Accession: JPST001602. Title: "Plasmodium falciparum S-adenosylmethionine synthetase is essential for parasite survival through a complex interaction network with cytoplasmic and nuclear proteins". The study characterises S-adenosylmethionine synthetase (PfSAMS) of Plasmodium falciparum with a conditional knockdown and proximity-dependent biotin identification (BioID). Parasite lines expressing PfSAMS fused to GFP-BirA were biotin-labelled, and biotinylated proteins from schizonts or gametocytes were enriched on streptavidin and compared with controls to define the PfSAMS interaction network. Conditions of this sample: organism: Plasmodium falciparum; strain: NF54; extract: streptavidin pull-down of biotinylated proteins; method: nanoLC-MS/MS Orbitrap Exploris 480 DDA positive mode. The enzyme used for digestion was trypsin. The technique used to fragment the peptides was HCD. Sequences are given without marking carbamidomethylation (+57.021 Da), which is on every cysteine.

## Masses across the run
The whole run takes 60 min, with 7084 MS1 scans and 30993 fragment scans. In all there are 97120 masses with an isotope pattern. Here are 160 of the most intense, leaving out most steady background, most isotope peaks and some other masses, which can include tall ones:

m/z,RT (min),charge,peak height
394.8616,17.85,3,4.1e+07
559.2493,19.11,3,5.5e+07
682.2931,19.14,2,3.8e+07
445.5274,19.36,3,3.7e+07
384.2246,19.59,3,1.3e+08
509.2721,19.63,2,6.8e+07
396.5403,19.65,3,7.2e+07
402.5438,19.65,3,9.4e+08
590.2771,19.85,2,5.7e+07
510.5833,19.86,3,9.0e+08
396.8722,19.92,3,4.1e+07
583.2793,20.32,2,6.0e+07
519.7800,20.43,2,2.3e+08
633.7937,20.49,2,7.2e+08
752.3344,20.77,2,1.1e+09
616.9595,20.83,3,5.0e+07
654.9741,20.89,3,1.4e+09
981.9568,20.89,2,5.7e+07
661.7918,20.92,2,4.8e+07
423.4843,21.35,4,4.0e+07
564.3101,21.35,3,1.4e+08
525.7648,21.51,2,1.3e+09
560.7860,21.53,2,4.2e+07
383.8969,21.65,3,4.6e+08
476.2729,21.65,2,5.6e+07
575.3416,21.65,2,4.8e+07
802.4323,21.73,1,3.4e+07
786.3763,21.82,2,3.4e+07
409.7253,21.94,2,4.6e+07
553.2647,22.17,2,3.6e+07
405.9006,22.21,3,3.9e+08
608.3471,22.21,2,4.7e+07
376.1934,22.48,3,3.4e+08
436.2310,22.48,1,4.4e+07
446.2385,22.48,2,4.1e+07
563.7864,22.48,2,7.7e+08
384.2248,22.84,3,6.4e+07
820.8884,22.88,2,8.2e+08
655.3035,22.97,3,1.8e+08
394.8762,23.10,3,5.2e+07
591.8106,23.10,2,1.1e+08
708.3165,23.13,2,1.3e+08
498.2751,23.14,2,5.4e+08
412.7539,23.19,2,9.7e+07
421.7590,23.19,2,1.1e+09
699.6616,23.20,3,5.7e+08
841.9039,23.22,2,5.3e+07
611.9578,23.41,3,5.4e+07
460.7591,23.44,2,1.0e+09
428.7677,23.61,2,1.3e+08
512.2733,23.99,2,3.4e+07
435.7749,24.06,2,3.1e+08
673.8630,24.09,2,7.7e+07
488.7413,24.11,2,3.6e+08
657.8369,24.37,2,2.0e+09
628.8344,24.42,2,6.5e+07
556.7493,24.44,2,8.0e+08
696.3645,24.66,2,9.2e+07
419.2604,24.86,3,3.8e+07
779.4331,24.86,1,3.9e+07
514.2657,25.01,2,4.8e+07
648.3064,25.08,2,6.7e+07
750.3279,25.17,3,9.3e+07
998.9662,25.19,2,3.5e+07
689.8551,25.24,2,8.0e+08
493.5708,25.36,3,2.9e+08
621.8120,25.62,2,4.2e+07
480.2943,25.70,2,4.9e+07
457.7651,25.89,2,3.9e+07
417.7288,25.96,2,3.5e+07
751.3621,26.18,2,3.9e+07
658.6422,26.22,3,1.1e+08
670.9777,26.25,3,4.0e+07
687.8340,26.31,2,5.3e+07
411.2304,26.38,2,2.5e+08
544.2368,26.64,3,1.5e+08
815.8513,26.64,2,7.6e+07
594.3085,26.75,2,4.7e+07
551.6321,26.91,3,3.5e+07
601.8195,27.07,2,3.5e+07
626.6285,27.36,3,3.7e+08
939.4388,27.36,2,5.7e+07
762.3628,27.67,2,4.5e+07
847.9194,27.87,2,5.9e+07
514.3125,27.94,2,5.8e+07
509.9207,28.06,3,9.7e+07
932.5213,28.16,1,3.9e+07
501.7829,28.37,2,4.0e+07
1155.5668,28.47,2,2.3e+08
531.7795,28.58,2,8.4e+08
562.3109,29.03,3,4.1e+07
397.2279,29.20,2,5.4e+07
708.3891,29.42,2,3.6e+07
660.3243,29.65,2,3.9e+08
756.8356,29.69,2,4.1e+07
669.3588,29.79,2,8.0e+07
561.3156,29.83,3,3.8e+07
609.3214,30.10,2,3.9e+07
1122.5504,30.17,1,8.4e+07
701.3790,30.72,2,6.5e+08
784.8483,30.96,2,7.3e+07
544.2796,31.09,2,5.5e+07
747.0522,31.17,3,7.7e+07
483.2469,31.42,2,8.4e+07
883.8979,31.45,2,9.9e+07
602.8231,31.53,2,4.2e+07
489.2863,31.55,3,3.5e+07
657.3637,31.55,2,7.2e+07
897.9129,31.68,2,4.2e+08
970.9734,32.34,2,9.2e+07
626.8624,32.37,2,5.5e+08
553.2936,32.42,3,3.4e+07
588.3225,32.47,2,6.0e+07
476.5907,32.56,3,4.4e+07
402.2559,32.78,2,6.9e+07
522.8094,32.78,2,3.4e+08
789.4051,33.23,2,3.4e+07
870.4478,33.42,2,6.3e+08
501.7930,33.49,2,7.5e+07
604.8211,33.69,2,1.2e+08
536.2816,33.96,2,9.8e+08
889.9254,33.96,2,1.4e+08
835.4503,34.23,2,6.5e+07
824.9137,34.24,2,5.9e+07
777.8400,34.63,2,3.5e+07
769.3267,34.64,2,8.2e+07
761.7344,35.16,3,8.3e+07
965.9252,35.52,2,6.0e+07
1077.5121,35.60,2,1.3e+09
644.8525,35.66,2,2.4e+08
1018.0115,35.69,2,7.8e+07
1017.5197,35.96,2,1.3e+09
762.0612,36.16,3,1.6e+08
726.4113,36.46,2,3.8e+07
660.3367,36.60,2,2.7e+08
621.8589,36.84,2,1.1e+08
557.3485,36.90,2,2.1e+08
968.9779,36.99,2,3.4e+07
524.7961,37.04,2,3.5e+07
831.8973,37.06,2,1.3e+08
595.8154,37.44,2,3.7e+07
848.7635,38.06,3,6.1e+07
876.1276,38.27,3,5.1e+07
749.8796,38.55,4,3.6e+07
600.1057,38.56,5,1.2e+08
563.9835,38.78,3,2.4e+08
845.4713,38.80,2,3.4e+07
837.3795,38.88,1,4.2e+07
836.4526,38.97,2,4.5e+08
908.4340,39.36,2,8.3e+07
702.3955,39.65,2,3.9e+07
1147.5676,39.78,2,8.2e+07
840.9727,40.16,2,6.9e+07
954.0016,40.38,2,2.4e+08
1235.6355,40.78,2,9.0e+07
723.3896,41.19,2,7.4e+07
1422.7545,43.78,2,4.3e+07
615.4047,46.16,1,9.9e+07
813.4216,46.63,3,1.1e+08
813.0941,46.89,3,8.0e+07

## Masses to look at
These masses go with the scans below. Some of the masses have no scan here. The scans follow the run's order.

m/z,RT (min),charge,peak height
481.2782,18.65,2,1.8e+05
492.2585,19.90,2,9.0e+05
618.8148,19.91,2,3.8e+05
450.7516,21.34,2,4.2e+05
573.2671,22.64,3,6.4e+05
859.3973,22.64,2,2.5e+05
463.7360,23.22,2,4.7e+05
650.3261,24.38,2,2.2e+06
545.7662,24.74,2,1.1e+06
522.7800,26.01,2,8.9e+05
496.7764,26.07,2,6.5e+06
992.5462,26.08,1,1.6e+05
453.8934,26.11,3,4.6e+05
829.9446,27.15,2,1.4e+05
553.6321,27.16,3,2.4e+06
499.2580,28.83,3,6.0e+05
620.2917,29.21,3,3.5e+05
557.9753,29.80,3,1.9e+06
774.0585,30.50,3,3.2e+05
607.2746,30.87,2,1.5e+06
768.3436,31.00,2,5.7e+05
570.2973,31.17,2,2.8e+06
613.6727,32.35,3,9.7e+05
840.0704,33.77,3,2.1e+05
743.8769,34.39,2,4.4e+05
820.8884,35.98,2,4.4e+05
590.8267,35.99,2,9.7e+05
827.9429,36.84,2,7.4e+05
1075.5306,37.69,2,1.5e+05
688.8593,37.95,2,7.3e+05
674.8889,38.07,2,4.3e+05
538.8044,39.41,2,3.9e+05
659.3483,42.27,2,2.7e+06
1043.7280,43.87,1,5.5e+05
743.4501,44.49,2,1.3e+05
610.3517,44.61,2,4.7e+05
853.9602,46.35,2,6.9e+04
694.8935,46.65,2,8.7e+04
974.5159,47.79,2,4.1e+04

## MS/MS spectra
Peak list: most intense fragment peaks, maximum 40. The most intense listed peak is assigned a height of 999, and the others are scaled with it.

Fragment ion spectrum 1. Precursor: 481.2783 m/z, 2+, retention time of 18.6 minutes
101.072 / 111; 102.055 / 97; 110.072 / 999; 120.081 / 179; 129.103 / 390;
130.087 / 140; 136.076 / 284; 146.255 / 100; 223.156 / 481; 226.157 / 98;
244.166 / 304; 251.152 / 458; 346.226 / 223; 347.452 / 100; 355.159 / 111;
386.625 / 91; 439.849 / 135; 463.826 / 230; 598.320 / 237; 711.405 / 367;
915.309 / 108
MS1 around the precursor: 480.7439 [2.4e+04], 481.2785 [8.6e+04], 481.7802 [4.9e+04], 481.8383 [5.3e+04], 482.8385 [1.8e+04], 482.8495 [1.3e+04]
What each peak is: -
Candidate: not identified

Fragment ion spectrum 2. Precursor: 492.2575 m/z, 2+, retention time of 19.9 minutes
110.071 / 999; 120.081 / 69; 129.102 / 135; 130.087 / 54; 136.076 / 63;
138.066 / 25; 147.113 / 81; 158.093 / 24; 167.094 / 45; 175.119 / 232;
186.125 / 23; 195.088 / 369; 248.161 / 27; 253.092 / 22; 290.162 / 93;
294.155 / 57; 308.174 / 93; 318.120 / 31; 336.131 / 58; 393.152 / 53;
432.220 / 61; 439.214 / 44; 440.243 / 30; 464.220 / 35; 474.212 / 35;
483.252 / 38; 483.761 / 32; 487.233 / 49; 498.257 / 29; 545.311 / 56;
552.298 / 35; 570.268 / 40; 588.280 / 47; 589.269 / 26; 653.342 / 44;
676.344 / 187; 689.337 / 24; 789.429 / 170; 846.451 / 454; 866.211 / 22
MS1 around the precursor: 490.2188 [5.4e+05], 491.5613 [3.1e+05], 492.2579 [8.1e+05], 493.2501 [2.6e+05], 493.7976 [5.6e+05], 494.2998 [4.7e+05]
What each peak is:
175.119  y1 +R
432.220  y4 +AAD
545.311  y5 +I
676.344  y6 +M
789.429  y7 +I
846.451  y8 +G
195.088  b2 +HG
308.174  b3 +I
439.214  b4 +M
552.298  b5 +I
158.093  y1-NH3
290.162  b3-H2O
167.094  a2
483.252  parent-H2O^2
110.071  immonium H
Candidate: HGIMIAADR
Est. probability: 99%

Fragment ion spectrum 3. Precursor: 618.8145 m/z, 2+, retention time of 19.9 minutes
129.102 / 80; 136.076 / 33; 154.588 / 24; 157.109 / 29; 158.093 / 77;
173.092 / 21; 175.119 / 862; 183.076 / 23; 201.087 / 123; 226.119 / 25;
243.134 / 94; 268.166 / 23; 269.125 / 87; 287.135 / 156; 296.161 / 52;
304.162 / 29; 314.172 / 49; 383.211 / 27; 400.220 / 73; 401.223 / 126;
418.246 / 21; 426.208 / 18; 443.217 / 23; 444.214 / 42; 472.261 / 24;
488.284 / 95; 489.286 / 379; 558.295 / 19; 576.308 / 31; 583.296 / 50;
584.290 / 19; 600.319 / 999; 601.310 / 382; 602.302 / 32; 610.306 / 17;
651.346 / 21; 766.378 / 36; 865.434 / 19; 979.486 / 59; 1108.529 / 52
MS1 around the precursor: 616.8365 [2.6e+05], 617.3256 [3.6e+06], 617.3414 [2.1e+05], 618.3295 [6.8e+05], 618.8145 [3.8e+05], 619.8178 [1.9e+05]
What each peak is:
175.119  y1 +R
651.346  y5
766.378  y6 +D
865.434  y7 +V
979.486  y8 +N
1108.529  y9 +E
157.109  y1-H2O
158.093  y1-NH3
610.306  parent-NH3^2
136.076  immonium Y
Candidate: KENVDEYLAR
Est. probability: 98%

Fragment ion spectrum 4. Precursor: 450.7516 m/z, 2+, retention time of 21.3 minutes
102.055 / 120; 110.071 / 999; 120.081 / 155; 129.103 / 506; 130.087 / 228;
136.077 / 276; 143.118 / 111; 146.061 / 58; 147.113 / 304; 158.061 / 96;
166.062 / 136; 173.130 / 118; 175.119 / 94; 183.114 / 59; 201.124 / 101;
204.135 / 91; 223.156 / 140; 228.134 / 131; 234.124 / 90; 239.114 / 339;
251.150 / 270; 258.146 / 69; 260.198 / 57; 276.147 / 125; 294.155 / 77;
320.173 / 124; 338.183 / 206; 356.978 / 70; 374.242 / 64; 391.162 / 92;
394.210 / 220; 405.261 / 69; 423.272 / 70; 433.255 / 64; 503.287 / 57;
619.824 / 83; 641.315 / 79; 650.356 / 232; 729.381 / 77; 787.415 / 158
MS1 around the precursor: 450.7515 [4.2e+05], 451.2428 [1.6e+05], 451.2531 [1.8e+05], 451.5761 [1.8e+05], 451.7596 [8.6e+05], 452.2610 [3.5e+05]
What each peak is:
147.113  y1 +K
260.198  y2 +L
374.242  y3 +N
503.287  y4 +E
650.356  y5 +F
787.415  y6 +H
394.210  y6^2
251.150  b2 +LH
641.315  b5 +FEN
129.103  y1-H2O
130.087  y1-NH3
223.156  a2
228.134  NL internal
391.162  FEN internal
102.055  immonium E
110.071  immonium H
120.081  immonium F
Candidate: LHFENLK
Est. probability: 99%

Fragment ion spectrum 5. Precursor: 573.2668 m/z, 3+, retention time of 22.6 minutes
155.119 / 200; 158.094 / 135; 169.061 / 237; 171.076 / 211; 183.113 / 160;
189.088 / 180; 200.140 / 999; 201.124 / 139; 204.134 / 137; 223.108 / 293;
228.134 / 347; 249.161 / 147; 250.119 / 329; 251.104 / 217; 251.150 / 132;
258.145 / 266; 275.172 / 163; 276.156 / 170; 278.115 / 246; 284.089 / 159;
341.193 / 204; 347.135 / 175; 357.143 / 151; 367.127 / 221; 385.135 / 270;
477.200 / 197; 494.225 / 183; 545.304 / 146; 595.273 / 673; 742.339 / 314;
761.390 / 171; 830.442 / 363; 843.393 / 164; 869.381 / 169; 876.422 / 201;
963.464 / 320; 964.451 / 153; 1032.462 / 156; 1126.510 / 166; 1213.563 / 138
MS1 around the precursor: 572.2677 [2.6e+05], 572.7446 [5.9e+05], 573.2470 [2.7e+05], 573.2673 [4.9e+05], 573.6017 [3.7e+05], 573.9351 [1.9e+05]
What each peak is:
204.134  y2 +GK
341.193  y3 +H
761.390  y7
876.422  y8 +N(deam)
963.464  y9 +S
1126.510  y10 +Y
1213.563  y11 +S
228.134  b2 +NI
200.140  a2
Candidate: NINYSYSN(deam)GSYLHGK
Est. probability: 98%

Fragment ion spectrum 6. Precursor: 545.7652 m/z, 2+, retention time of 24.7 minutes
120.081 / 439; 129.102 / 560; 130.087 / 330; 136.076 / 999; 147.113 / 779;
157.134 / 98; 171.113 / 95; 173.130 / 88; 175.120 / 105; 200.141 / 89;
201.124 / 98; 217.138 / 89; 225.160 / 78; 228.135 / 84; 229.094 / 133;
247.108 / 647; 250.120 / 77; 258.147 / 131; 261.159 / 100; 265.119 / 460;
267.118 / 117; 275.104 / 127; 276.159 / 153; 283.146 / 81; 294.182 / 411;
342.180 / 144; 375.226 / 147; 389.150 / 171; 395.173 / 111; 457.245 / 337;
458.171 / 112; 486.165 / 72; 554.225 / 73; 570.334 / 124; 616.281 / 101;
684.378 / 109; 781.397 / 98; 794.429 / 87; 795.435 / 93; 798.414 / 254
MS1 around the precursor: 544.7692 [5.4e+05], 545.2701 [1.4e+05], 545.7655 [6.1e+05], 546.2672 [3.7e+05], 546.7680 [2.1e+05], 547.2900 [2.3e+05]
What each peak is:
147.113  y1 +K
294.182  y2 +F
457.245  y3 +Y
570.334  y4 +I
684.378  y5 +N
798.414  y6 +N
129.102  y1-H2O
130.087  y1-NH3
781.397  y6-NH3
275.104  b2-H2O
389.150  b3-H2O
616.281  b5-H2O
265.119  a2
200.141  NI-CO internal
228.135  NI internal
229.094  NN internal
342.180  NNI internal
120.081  immonium F
136.076  immonium Y
Candidate: EYNNIYFK
Est. probability: 99%

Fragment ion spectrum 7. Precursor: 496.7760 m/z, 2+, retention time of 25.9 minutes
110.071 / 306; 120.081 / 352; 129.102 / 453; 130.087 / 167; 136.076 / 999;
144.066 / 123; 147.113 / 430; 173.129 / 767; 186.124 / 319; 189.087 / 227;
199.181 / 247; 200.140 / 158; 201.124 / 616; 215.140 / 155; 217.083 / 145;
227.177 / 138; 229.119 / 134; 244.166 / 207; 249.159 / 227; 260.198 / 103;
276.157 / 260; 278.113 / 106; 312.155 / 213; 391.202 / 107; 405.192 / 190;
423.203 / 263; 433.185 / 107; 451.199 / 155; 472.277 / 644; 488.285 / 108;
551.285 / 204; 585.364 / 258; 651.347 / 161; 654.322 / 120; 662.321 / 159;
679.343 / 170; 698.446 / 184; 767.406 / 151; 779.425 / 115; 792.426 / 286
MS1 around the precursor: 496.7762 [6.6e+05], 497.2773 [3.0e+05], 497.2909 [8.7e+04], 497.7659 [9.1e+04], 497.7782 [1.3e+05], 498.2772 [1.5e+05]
What each peak is:
147.113  y1 +K
276.157  y2 +E
551.285  y4 +FQ
679.343  y5 +Q
792.426  y6 +I
201.124  b2 +SL
129.102  y1-H2O
130.087  y1-NH3
662.321  y5-NH3
173.129  a2
120.081  immonium F
Candidate: SLIQFQEK
Est. probability: 90%

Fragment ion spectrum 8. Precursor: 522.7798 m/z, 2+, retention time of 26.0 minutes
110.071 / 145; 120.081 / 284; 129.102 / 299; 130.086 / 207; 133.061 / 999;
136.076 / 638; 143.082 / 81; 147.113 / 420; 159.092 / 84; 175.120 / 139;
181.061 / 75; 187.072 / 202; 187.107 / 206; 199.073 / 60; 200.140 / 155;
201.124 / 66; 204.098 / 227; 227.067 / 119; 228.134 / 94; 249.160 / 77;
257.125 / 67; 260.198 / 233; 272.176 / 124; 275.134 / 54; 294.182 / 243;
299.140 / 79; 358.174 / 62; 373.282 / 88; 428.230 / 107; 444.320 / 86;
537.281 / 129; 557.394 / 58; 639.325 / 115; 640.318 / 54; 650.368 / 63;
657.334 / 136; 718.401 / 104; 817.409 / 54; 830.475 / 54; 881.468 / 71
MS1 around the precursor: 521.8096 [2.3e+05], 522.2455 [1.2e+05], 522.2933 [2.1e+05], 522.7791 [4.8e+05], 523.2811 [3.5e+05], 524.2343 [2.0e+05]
What each peak is: -
Candidate: unassigned

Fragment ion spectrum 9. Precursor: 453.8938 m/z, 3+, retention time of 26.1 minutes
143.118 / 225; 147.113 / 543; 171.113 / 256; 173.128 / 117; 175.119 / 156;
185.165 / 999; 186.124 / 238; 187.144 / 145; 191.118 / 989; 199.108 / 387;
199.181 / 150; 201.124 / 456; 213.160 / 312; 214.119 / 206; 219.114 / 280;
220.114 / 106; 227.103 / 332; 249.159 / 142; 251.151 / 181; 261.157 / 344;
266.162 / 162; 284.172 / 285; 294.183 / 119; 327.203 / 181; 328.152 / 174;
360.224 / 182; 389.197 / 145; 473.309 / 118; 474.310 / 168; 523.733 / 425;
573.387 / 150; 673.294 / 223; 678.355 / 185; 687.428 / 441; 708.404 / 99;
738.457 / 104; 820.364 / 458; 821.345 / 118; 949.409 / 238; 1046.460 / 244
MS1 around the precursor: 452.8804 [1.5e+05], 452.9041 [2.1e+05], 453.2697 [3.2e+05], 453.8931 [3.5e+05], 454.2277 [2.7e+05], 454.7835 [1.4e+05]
What each peak is:
147.113  y1 +K
284.172  y2 +H
673.294  y5 +MEE
820.364  y6 +F
949.409  y7 +E
1046.460  y8 +P
523.733  y8^2
213.160  b2 +VI
266.162  y2-H2O
185.165  a2
328.152  TPE internal
Candidate: VITPEFMEEHK
Est. probability: 99%

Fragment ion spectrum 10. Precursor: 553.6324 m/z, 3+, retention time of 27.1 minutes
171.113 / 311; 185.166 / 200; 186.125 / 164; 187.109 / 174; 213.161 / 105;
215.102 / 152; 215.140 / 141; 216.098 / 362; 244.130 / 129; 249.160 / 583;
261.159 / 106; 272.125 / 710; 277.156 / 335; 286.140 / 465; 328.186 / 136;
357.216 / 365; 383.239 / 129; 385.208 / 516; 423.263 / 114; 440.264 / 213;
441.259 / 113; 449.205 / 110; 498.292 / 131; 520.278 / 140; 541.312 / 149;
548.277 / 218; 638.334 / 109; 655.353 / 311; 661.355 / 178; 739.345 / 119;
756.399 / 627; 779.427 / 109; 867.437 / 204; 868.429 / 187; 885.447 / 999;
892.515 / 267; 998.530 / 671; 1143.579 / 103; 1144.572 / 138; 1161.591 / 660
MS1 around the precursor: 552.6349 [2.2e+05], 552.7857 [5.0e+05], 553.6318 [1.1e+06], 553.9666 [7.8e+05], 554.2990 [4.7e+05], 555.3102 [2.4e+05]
What each peak is:
383.239  y3 +HVK
440.264  y4 +G
541.312  y5 +T
655.353  y6 +N
756.399  y7 +T
885.447  y8 +E
998.530  y9 +I
1161.591  y10 +Y
171.113  b2 +IG
286.140  b3 +D
385.208  b4 +V
498.292  b5 +I
661.355  b6 +Y
638.334  y6-NH3
867.437  y8-H2O
1143.579  y10-H2O
1144.572  y10-NH3
357.216  a4
185.166  VI-CO internal
187.109  DV-CO internal
213.161  VI internal
215.102  DV internal
216.098  TN internal
249.160  IY-CO internal
272.125  GDV internal
277.156  IY internal
328.186  DVI internal
Candidate: IGDVIYIETNTGHVK
Est. probability: 99%

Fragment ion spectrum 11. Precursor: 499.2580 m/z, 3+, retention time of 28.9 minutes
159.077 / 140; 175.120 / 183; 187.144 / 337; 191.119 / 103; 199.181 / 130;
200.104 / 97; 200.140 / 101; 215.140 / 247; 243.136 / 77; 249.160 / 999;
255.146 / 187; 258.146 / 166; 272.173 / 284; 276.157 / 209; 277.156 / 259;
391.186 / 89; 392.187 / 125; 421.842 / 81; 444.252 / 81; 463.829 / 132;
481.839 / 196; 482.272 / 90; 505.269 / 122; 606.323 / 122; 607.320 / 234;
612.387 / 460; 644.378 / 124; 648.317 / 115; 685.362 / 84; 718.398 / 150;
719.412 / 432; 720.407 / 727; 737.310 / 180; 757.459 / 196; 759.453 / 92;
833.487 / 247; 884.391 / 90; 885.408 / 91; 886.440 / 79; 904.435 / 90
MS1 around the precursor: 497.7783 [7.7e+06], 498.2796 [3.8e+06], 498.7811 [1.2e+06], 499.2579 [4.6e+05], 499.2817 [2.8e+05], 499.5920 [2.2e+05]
What each peak is:
175.120  y1 +R
272.173  y2 +P
612.387  y5 +INI
759.453  y6 +F
258.146  b2 +KE
737.310  b6
884.391  b7 +F
255.146  y2-NH3
482.272  y4-NH3
Candidate: KEDYNSFINIPR
Est. probability: 85%

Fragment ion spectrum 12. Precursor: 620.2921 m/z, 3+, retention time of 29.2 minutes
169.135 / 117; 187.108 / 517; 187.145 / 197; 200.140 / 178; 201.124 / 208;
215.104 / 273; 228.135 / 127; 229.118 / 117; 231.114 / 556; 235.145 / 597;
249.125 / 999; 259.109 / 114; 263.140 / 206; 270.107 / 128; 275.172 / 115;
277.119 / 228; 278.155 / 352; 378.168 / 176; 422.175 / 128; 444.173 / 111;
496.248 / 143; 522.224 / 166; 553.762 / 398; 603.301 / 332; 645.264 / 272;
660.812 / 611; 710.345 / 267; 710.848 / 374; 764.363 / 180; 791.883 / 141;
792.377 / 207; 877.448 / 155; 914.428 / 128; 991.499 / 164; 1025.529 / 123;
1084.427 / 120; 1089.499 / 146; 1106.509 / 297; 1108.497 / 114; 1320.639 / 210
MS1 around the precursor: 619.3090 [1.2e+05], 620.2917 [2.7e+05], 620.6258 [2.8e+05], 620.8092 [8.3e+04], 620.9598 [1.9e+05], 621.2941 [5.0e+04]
What each peak is:
278.155  y2 +MK
522.224  y4 +DE
764.363  y6 +NK
877.448  y7 +L
991.499  y8 +N
496.248  y8^2
1106.509  y9 +D
553.762  y9^2
603.301  y10^2 +V
660.812  y11^2 +D
710.345  y12^2 +V
791.883  y13^2 +Y
277.119  b2 +EF
1089.499  y9-NH3
259.109  b2-H2O
422.175  b3-H2O
249.125  a2
187.108  VD-CO internal
200.140  NL-CO internal
215.104  VD internal
228.135  NL internal
235.145  YV-CO internal
263.140  YV internal
378.168  YVD internal
444.173  DVDN internal
710.848  y12^2 iso1
792.377  y13^2 iso1
Candidate: EFYVDVDNLNKDEMK
Est. probability: 99%

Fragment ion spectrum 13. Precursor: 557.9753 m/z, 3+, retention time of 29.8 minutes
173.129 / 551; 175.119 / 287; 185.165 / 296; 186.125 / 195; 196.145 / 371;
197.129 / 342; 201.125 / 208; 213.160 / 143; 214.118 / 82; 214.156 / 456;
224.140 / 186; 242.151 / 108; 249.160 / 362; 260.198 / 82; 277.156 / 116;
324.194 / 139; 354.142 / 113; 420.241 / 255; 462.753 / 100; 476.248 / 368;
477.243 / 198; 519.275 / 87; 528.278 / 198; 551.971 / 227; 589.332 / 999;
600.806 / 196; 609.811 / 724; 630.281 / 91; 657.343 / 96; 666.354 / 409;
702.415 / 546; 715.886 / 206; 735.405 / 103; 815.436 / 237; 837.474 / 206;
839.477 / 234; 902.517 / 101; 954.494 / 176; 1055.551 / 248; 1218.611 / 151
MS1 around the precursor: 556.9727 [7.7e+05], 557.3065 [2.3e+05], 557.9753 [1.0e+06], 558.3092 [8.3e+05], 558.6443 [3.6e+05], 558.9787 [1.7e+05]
What each peak is:
175.119  y1 +R
476.248  y4 +TAE
589.332  y5 +I
702.415  y6 +I
839.477  y7 +H
420.241  y7^2
954.494  y8 +D
1055.551  y9 +T
528.278  y9^2
1218.611  y10 +Y
609.811  y10^2
666.354  y11^2 +L
715.886  y12^2 +V
242.151  b2 +QI
519.275  y9-H2O^2
600.806  y10-H2O^2
657.343  y11-H2O^2
224.140  b2-H2O
324.194  b3-NH3
815.436  b7-H2O
477.243  b8-NH3^2
214.156  a2
551.971  parent-H2O^3
185.165  IV-CO internal
213.160  IV internal
249.160  LY-CO internal
277.156  LY internal
354.142  TDH internal
Candidate: QIVLYTDHIITAER
Est. probability: 99%

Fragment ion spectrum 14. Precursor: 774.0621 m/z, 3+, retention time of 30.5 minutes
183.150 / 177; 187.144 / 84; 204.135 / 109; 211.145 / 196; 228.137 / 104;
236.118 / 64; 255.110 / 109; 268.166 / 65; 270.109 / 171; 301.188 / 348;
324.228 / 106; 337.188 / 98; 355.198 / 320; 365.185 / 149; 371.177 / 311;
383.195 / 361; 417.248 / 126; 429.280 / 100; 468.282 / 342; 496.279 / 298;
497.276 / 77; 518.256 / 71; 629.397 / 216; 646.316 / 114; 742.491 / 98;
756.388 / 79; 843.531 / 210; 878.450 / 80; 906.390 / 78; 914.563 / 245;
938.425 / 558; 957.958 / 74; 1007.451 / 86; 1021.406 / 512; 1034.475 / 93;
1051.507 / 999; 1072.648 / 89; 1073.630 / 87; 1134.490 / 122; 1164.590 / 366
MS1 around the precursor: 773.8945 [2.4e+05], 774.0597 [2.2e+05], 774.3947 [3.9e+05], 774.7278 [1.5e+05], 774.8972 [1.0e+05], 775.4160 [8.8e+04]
What each peak is:
204.135  y2 +GK
301.188  y3 +P
429.280  y4 +K
629.397  y6 +SL
742.491  y7 +I
843.531  y8 +T
914.563  y9 +A
1072.648  y11 +GT
371.177  b3 +CPI
1021.406  b9
1134.490  b10 +I
Candidate: CPIFSDGEDINGTATISLKPGK
Est. probability: 90%

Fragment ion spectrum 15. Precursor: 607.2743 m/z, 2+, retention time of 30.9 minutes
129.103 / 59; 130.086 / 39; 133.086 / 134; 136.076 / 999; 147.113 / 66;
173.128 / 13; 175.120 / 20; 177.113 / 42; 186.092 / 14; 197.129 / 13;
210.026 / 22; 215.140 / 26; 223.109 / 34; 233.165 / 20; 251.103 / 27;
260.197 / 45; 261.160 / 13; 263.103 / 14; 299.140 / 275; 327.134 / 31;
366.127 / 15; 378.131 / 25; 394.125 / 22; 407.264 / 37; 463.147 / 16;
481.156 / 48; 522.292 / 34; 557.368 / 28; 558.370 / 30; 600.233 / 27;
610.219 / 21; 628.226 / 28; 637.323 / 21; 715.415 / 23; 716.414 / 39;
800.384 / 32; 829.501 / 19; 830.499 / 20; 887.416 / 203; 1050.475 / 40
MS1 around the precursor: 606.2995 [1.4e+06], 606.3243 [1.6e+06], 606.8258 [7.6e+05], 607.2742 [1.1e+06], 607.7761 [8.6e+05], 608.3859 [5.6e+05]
What each peak is:
147.113  y1 +K
260.197  y2 +L
407.264  y3 +F
522.292  y4 +D
637.323  y5 +D
800.384  y6 +Y
887.416  y7 +S
1050.475  y8 +Y
327.134  b2 +YY
129.103  y1-H2O
130.086  y1-NH3
299.140  a2
223.109  YS-CO internal
233.165  FL-CO internal
251.103  YS internal
261.160  FL internal
263.103  DF internal
366.127  SYD internal
378.131  DDF internal
394.125  YDD internal
481.156  SYDD internal
136.076  immonium Y
Candidate: YYSYDDFLK
Est. probability: 99%

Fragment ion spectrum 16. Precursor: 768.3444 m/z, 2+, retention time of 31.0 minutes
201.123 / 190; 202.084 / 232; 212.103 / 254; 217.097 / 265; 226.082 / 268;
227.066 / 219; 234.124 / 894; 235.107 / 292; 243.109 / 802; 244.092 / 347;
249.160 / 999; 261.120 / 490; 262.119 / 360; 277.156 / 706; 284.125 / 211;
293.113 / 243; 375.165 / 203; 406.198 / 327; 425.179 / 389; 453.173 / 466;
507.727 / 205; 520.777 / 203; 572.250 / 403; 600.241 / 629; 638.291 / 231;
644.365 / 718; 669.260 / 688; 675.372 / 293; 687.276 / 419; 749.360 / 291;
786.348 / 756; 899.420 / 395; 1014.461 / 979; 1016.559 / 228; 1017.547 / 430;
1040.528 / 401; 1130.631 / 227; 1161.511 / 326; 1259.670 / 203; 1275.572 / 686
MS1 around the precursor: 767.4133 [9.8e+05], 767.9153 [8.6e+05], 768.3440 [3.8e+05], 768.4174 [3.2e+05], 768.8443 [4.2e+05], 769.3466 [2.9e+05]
What each peak is:
261.120  y2 +QN
375.165  y3 +N
453.173  b4
600.241  b5 +F
687.276  b6 +S
786.348  b7 +V
899.420  b8 +I
1014.461  b9 +D
507.727  b9^2
1161.511  b10 +F
1275.572  b11 +N
638.291  b11^2
243.109  y2-H2O
244.092  y2-NH3
669.260  b6-H2O
572.250  b10-H2O^2
425.179  a4
217.097  FS-H2O internal
234.124  FN-CO internal
235.107  FS internal
262.119  FN internal
Candidate: AEDHFSVIDFNQN
Est. probability: 99%

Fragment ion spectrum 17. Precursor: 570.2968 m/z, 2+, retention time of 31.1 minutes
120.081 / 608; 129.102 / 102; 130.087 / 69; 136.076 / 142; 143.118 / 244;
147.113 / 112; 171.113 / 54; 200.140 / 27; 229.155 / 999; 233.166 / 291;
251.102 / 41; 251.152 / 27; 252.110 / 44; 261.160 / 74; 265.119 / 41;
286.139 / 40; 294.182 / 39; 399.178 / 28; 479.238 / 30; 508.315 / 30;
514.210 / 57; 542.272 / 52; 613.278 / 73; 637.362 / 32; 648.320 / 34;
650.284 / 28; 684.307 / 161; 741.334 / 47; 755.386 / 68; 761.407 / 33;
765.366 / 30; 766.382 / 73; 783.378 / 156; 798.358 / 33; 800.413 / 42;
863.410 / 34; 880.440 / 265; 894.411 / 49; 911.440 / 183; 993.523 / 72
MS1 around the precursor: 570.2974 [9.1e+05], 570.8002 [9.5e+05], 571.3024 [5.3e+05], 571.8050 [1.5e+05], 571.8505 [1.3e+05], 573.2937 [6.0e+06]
What each peak is:
229.155  y2 +PL
171.113  b2 +GI
286.139  b3 +D
684.307  b6 +FHN
783.378  b7 +V
911.440  b8 +Q
765.366  b7-H2O
894.411  b8-NH3
143.118  a2
755.386  a7
252.110  HN internal
399.178  FHN internal
479.238  HNVQ internal
120.081  immonium F
Candidate: GIDFHNVQPL
Est. probability: 98%

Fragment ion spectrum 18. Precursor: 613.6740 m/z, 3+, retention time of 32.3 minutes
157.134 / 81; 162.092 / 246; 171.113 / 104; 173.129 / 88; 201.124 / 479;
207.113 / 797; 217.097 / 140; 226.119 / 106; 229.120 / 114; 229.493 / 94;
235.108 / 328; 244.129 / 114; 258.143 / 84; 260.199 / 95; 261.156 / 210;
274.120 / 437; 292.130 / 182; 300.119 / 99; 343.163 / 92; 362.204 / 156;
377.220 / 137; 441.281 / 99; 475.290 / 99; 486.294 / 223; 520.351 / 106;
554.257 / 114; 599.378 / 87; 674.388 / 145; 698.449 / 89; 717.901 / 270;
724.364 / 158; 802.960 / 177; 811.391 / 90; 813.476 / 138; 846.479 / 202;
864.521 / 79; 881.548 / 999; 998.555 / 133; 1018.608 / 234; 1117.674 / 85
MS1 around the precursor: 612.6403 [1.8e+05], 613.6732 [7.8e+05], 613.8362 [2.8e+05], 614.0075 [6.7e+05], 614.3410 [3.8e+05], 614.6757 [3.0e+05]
What each peak is:
261.156  y2 +NK
362.204  y3 +T
475.290  y4 +L
881.548  y8
441.281  y8^2
1018.608  y9 +H
1117.674  y10 +V
674.388  y12^2 +TE
717.901  y13^2 +S
802.960  y15^2 +GL
846.479  y16^2 +S
235.108  b2 +FS
292.130  b3 +G
244.129  y2-NH3
864.521  y8-NH3
217.097  b2-H2O
274.120  b3-H2O
207.113  a2
171.113  GL internal
173.129  LS-CO internal
201.124  LS internal
520.351  PPLVL internal
Candidate: FSGLSTEVHPPLVLTNK
Est. probability: 99%
Probable co-eluting peptide: DINADVLPEIK/2 at m/z 613.84, with b2 229.120, y2 260.199, b3 343.163, y4 486.294, y5 599.378, y6 698.449, y7 813.476, y9 998.555

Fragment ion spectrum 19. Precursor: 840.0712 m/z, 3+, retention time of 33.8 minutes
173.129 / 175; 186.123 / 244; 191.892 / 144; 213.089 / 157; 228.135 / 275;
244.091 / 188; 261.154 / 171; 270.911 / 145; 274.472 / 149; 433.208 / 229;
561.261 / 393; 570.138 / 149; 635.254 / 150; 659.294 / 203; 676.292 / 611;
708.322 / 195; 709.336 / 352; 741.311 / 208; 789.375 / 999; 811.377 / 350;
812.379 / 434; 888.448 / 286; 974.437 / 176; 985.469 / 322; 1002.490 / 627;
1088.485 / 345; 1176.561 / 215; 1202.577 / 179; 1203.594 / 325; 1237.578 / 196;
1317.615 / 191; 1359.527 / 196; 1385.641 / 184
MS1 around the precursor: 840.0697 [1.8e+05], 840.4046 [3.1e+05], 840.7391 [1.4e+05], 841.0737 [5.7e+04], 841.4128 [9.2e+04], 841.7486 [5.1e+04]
What each peak is:
433.208  y4
561.261  y5 +Q
676.292  y6 +D
789.375  y7 +I
888.448  y8 +V
1002.490  y9 +N
1202.577  y11 +SL
1317.615  y12 +D
811.377  b7
974.437  b8 +Y
1088.485  b9 +N
985.469  y9-NH3
1385.641  b12-H2O
228.135  NI internal
244.091  DQ internal
Candidate: MNSIDHIYNIDSLNVIDQGNDK
Est. probability: 99%

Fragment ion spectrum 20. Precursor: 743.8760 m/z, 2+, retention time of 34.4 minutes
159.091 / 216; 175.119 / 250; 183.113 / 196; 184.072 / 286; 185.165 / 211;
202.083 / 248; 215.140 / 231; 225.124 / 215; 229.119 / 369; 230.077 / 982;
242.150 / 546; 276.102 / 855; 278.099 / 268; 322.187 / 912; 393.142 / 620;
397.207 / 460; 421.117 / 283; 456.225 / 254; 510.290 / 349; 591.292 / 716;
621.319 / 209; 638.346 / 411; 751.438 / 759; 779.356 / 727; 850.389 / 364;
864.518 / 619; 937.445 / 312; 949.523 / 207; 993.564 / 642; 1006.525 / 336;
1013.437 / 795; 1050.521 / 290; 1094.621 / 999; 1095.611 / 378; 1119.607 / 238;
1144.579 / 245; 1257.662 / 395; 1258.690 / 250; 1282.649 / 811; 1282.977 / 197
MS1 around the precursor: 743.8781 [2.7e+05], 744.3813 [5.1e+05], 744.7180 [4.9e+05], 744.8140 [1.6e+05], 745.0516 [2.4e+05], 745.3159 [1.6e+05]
What each peak is:
397.207  y3 +SYK
510.290  y4 +L
638.346  y5 +Q
751.438  y6 +L
864.518  y7 +L
993.564  y8 +E
1094.621  y9 +T
1257.662  y10 +Y
230.077  b2 +ND
393.142  b3 +Y
621.319  y5-NH3
202.083  a2
Candidate: NDYTELLQLSYK
Est. probability: 99%
Probable co-eluting peptide: IQQISEHIGIVYAGMPGDFR/3 at m/z 744.38, with y1 175.119, b2 242.150, y2 322.187, y5 591.292, y7 779.356, y8 850.389, b9 1006.525

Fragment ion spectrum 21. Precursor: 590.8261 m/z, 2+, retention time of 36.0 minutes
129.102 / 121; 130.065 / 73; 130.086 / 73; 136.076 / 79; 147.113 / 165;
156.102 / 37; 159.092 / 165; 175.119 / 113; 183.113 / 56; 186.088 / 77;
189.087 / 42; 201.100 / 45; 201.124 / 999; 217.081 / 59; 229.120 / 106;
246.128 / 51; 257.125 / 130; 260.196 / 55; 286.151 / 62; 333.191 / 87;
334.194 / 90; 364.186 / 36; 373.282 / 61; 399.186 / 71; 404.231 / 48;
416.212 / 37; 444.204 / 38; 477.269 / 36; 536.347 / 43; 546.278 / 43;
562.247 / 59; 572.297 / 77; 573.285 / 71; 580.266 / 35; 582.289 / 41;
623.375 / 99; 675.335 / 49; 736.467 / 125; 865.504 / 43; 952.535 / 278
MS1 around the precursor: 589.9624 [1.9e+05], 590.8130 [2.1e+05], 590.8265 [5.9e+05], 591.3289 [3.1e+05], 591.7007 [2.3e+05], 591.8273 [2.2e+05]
What each peak is:
147.113  y1 +K
260.196  y2 +I
373.282  y3 +L
536.347  y4 +Y
623.375  y5 +S
736.467  y6 +I
865.504  y7 +E
952.535  y8 +S
229.120  b2 +DI
129.102  y1-H2O
130.086  y1-NH3
201.124  a2
189.087  SE-CO internal
217.081  SE internal
364.186  ISY internal
477.269  ISYL internal
136.076  immonium Y
Candidate: DISEISYLIK
Est. probability: 99%

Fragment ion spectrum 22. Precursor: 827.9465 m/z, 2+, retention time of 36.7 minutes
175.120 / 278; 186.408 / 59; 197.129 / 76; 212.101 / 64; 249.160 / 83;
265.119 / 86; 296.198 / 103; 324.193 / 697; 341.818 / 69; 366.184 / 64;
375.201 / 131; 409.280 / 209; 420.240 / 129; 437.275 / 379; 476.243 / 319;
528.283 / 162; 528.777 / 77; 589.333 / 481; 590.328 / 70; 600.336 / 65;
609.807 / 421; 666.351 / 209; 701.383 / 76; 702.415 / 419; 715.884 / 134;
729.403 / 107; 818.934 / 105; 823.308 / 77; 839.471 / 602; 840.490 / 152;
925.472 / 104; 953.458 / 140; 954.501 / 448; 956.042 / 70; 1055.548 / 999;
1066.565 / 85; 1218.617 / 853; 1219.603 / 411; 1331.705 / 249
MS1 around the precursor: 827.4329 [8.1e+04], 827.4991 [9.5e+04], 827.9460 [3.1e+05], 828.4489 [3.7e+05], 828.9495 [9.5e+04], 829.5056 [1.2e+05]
Relative to scan 13, this peptide measures about 17.03 Da lighter. Recurring here: scan 13's y7^2, y8, y9, y9^2, y10, y10^2, y11^2 and y12^2.
What each peak is:
175.120  y1 +R
375.201  y3 +AE
476.243  y4 +T
589.333  y5 +I
702.415  y6 +I
839.471  y7 +H
420.240  y7^2
954.501  y8 +D
1055.548  y9 +T
528.283  y9^2
1218.617  y10 +Y
609.807  y10^2
1331.705  y11 +L
666.351  y11^2
715.884  y12^2 +V
324.193  b3 +(pyro)-QIV
437.275  b4 +L
600.336  b5 +Y
701.383  b6 +T
953.458  b8 +DH
1066.565  b9 +I
590.328  b10^2 +I
197.129  a2
296.198  a3
409.280  a4
925.472  a8
818.934  parent-H2O^2
265.119  YT internal
Candidate: (pyro)-QIVLYTDHIITAER
Est. probability: 99%

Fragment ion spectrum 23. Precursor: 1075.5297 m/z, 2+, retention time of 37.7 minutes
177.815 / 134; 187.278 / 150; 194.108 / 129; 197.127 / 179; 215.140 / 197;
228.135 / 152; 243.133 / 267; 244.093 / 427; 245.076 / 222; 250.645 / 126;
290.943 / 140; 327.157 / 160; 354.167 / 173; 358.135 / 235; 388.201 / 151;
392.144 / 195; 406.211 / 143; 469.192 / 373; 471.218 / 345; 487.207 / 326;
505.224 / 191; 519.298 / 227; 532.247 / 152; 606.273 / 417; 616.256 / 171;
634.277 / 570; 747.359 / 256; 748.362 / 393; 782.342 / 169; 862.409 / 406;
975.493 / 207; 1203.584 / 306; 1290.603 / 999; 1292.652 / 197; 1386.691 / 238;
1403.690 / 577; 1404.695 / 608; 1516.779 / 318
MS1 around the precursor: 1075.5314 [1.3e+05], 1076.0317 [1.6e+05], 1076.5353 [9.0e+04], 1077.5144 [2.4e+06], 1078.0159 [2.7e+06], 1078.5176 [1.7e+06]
What each peak is:
406.211  y3 +QMK
519.298  y4 +I
748.362  y6 +ND
862.409  y7 +N
975.493  y8 +L
1203.584  y10 +NN
1290.603  y11 +S
1403.690  y12 +L
1516.779  y13 +I
243.133  b2 +EL
487.207  b4 +ED
634.277  b5 +F
747.359  b6 +I
388.201  y3-H2O
1386.691  y12-NH3
354.167  b3-H2O
469.192  b4-H2O
616.256  b5-H2O
215.140  a2
606.273  a5
228.135  NL internal
245.076  ED internal
392.144  EDF internal
471.218  NDIQ internal
1404.695  y12 iso1
Candidate: ELEDFILSNNLNNDIQMK
Est. probability: 99%

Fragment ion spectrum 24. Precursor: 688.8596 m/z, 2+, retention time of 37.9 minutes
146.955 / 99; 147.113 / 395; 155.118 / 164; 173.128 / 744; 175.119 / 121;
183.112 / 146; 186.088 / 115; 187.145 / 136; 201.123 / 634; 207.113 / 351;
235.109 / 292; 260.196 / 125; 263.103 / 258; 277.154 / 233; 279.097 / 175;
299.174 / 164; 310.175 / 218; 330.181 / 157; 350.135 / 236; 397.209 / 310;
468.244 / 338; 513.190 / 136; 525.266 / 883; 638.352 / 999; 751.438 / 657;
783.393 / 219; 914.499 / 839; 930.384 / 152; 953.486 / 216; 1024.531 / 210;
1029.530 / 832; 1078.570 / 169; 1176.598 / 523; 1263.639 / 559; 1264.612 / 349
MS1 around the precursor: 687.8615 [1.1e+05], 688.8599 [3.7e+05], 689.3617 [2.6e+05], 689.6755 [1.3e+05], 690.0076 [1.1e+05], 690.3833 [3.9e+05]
What each peak is:
147.113  y1 +K
310.175  y2 +Y
397.209  y3 +S
468.244  y4 +A
525.266  y5 +G
638.352  y6 +L
751.438  y7 +L
914.499  y8 +Y
1029.530  y9 +D
1176.598  y10 +F
1263.639  y11 +S
201.123  b2 +LS
183.112  b2-H2O
330.181  b3-H2O
173.128  a2
207.113  SF-CO internal
235.109  SF internal
263.103  FD internal
277.154  YL internal
279.097  DY internal
350.135  SFD internal
Candidate: LSFDYLLGASYK
Est. probability: 99%

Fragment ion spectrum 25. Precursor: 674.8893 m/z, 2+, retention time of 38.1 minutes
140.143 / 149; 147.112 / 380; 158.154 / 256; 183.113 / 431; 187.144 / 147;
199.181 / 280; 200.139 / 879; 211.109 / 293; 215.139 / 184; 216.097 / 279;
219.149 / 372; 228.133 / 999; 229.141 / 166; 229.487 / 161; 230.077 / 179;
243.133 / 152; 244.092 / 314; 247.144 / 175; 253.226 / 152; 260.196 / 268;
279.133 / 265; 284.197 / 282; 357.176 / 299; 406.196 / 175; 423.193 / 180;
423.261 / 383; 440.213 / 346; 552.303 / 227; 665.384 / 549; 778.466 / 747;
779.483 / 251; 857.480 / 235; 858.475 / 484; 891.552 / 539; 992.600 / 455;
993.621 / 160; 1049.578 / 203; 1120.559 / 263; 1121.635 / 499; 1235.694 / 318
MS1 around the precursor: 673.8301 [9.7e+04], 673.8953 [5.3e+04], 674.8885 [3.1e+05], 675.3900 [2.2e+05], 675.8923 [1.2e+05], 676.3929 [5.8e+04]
What each peak is:
147.112  y1 +K
260.196  y2 +L
423.261  y3 +Y
552.303  y4 +E
665.384  y5 +I
778.466  y6 +I
891.552  y7 +I
992.600  y8 +T
1121.635  y9 +E
1235.694  y10 +N
228.133  b2 +IN
357.176  b3 +E
211.109  b2-NH3
440.213  b4-H2O
200.139  a2
187.144  TI-CO internal
215.139  TI internal
216.097  NE-CO internal
243.133  IE internal
244.092  NE internal
406.196  IEY internal
Candidate: INETIIIEYLK
Est. probability: 99%

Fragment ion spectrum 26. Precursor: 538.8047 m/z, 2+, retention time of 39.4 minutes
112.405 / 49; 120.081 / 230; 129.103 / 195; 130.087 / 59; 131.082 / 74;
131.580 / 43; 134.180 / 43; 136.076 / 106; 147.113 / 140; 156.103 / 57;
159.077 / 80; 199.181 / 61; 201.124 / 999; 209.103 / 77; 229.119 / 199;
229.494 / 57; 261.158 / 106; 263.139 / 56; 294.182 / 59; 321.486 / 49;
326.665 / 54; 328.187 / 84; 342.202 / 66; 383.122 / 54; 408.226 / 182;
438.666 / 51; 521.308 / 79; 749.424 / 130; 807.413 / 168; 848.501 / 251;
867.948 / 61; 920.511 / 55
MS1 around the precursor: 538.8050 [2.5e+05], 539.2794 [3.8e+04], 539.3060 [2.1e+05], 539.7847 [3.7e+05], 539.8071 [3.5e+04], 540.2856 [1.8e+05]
What each peak is:
147.113  y1 +K
261.158  y2 +N
408.226  y3 +F
521.308  y4 +I
749.424  y6 +DI
848.501  y7 +V
229.119  b2 +DI
328.187  b3 +V
129.103  y1-H2O
130.087  y1-NH3
201.124  a2
342.202  DII internal
120.081  immonium F
Candidate: DIVDIIFNK
Est. probability: 99%

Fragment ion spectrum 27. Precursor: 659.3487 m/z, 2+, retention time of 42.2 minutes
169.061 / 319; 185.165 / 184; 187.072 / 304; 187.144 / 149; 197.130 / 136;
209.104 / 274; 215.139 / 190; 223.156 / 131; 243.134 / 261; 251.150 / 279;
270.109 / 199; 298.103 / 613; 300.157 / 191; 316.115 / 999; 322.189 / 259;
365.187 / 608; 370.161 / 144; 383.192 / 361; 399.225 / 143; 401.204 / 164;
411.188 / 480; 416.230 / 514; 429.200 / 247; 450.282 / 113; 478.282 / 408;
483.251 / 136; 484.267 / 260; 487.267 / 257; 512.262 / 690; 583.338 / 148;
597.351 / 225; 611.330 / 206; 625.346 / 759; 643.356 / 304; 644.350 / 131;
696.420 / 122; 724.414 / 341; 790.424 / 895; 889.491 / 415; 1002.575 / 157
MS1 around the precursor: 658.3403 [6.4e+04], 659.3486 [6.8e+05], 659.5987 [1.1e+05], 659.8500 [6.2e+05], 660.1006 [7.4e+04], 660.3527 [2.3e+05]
What each peak is:
416.230  y3 +HIF
487.267  y4 +A
643.356  y6 +GV
790.424  y7 +F
889.491  y8 +V
1002.575  y9 +L
187.072  b2 +EG
316.115  b3 +E
429.200  b4 +L
169.061  b2-H2O
298.103  b3-H2O
411.188  b4-H2O
401.204  a4
209.104  AH internal
215.139  EL-CO internal
223.156  HI-CO internal
243.134  EL internal
251.150  HI internal
300.157  GEL internal
322.189  AHI internal
399.225  GELV internal
Candidate: EGELVFGVAHIF
Est. probability: 99%

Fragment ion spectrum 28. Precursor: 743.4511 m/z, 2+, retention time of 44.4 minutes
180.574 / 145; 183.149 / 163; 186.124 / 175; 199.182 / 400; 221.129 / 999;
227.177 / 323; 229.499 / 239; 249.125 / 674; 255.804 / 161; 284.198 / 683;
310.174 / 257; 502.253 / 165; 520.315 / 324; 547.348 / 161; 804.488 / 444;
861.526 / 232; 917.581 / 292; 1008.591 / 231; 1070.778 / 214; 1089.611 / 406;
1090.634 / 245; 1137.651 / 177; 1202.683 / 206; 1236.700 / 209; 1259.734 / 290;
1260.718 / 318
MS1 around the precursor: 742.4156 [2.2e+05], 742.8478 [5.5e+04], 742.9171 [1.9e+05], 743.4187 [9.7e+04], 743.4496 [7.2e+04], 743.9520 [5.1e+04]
What each peak is:
547.348  y5
804.488  y8 +SGL
917.581  y9 +I
1089.611  y11 +GD
1202.683  y12 +L
1259.734  y13 +G
227.177  b2 +LL
284.198  b3 +G
199.182  a2
Candidate: LLGLGDISGLVSTIK
Est. probability: 90%

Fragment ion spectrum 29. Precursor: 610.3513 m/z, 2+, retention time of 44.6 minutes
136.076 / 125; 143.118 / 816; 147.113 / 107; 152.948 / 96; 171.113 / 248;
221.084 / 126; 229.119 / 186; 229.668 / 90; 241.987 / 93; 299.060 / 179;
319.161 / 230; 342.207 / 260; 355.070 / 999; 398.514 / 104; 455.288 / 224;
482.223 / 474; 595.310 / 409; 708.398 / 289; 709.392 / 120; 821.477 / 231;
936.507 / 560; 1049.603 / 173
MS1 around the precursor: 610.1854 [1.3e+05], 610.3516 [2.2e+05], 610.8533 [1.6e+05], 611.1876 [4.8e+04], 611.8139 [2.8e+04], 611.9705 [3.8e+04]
What each peak is:
147.113  y1 +K
319.161  y3 +GD
482.223  y4 +Y
595.310  y5 +I
708.398  y6 +L
821.477  y7 +L
936.507  y8 +D
1049.603  y9 +L
171.113  b2 +GL
143.118  a2
229.119  LD internal
455.288  LLDL internal
136.076  immonium Y
Candidate: GLLDLLIYGDK
Est. probability: 99%

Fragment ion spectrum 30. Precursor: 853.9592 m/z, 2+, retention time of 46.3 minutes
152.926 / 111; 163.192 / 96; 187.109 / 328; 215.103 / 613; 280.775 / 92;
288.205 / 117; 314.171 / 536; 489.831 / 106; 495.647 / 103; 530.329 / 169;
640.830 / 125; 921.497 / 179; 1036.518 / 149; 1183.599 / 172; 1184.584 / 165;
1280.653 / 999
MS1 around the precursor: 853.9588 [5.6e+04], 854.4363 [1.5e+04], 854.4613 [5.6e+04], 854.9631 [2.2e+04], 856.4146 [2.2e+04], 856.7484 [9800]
What each peak is:
288.205  y2 +IR
530.329  y4 +IE
921.497  y7 +YID
1183.599  y9 +FD
1280.653  y10 +P
640.830  y10^2
215.103  b2 +DV
314.171  b3 +V
187.109  a2
Candidate: DVVLPFDYIDIEIR
Est. probability: 99%

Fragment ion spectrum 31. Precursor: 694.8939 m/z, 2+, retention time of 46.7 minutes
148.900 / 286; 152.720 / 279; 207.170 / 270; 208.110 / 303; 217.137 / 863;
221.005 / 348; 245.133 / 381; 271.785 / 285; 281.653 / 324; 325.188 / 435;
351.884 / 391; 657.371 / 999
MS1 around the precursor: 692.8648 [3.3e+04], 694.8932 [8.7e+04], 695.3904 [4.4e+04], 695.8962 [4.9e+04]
What each peak is:
657.371  y5
245.133  b2 +MI
217.137  a2
325.188  PLN internal
Candidate: MIFNLIPLNWK
Est. probability: 60%

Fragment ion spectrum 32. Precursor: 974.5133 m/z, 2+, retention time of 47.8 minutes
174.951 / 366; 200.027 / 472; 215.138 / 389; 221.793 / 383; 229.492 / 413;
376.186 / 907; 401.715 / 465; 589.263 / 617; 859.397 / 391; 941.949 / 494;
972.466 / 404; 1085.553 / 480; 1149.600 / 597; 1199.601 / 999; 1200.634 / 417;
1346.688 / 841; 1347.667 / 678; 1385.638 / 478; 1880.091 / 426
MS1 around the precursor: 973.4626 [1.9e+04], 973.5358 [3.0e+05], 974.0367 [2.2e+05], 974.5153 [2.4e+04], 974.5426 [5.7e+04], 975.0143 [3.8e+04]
What each peak is:
589.263  y5
859.397  y8 +GNV
972.466  y9 +L
1085.553  y10 +I
1199.601  y12 +GG
1346.688  y13 +F
376.186  b3 +IDF
Candidate: IDFLLFGGILGNVPSDDR
Est. probability: 90%

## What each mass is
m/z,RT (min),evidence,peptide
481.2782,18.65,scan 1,unassigned
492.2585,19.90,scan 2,HGIMIAADR
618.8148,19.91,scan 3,KENVDEYLAR
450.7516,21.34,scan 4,LHFENLK
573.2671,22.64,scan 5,NINYSYSN(deam)GSYLHGK
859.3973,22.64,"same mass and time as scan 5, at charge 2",NINYSYSN(deam)GSYLHGK
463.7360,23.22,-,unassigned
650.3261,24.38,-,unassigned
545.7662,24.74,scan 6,EYNNIYFK
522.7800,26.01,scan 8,unassigned
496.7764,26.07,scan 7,SLIQFQEK
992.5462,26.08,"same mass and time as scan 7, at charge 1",SLIQFQEK
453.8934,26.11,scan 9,VITPEFMEEHK
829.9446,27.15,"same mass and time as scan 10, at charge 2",IGDVIYIETNTGHVK
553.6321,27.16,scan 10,IGDVIYIETNTGHVK
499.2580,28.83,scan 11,KEDYNSFINIPR
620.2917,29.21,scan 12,EFYVDVDNLNKDEMK
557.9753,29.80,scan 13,QIVLYTDHIITAER
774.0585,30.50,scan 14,CPIFSDGEDINGTATISLKPGK
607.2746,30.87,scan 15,YYSYDDFLK
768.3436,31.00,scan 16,AEDHFSVIDFNQN
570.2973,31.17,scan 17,GIDFHNVQPL
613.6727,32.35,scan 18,FSGLSTEVHPPLVLTNK
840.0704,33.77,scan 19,MNSIDHIYNIDSLNVIDQGNDK
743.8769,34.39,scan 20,NDYTELLQLSYK
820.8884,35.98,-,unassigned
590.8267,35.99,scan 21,DISEISYLIK
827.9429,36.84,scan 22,(pyro)-QIVLYTDHIITAER
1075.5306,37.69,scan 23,ELEDFILSNNLNNDIQMK
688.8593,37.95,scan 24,LSFDYLLGASYK
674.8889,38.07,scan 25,INETIIIEYLK
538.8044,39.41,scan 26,DIVDIIFNK
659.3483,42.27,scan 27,EGELVFGVAHIF
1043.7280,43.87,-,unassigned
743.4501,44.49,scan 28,LLGLGDISGLVSTIK
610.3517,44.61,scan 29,GLLDLLIYGDK
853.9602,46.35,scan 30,DVVLPFDYIDIEIR
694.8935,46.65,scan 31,MIFNLIPLNWK (uncertain)
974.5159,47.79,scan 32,IDFLLFGGILGNVPSDDR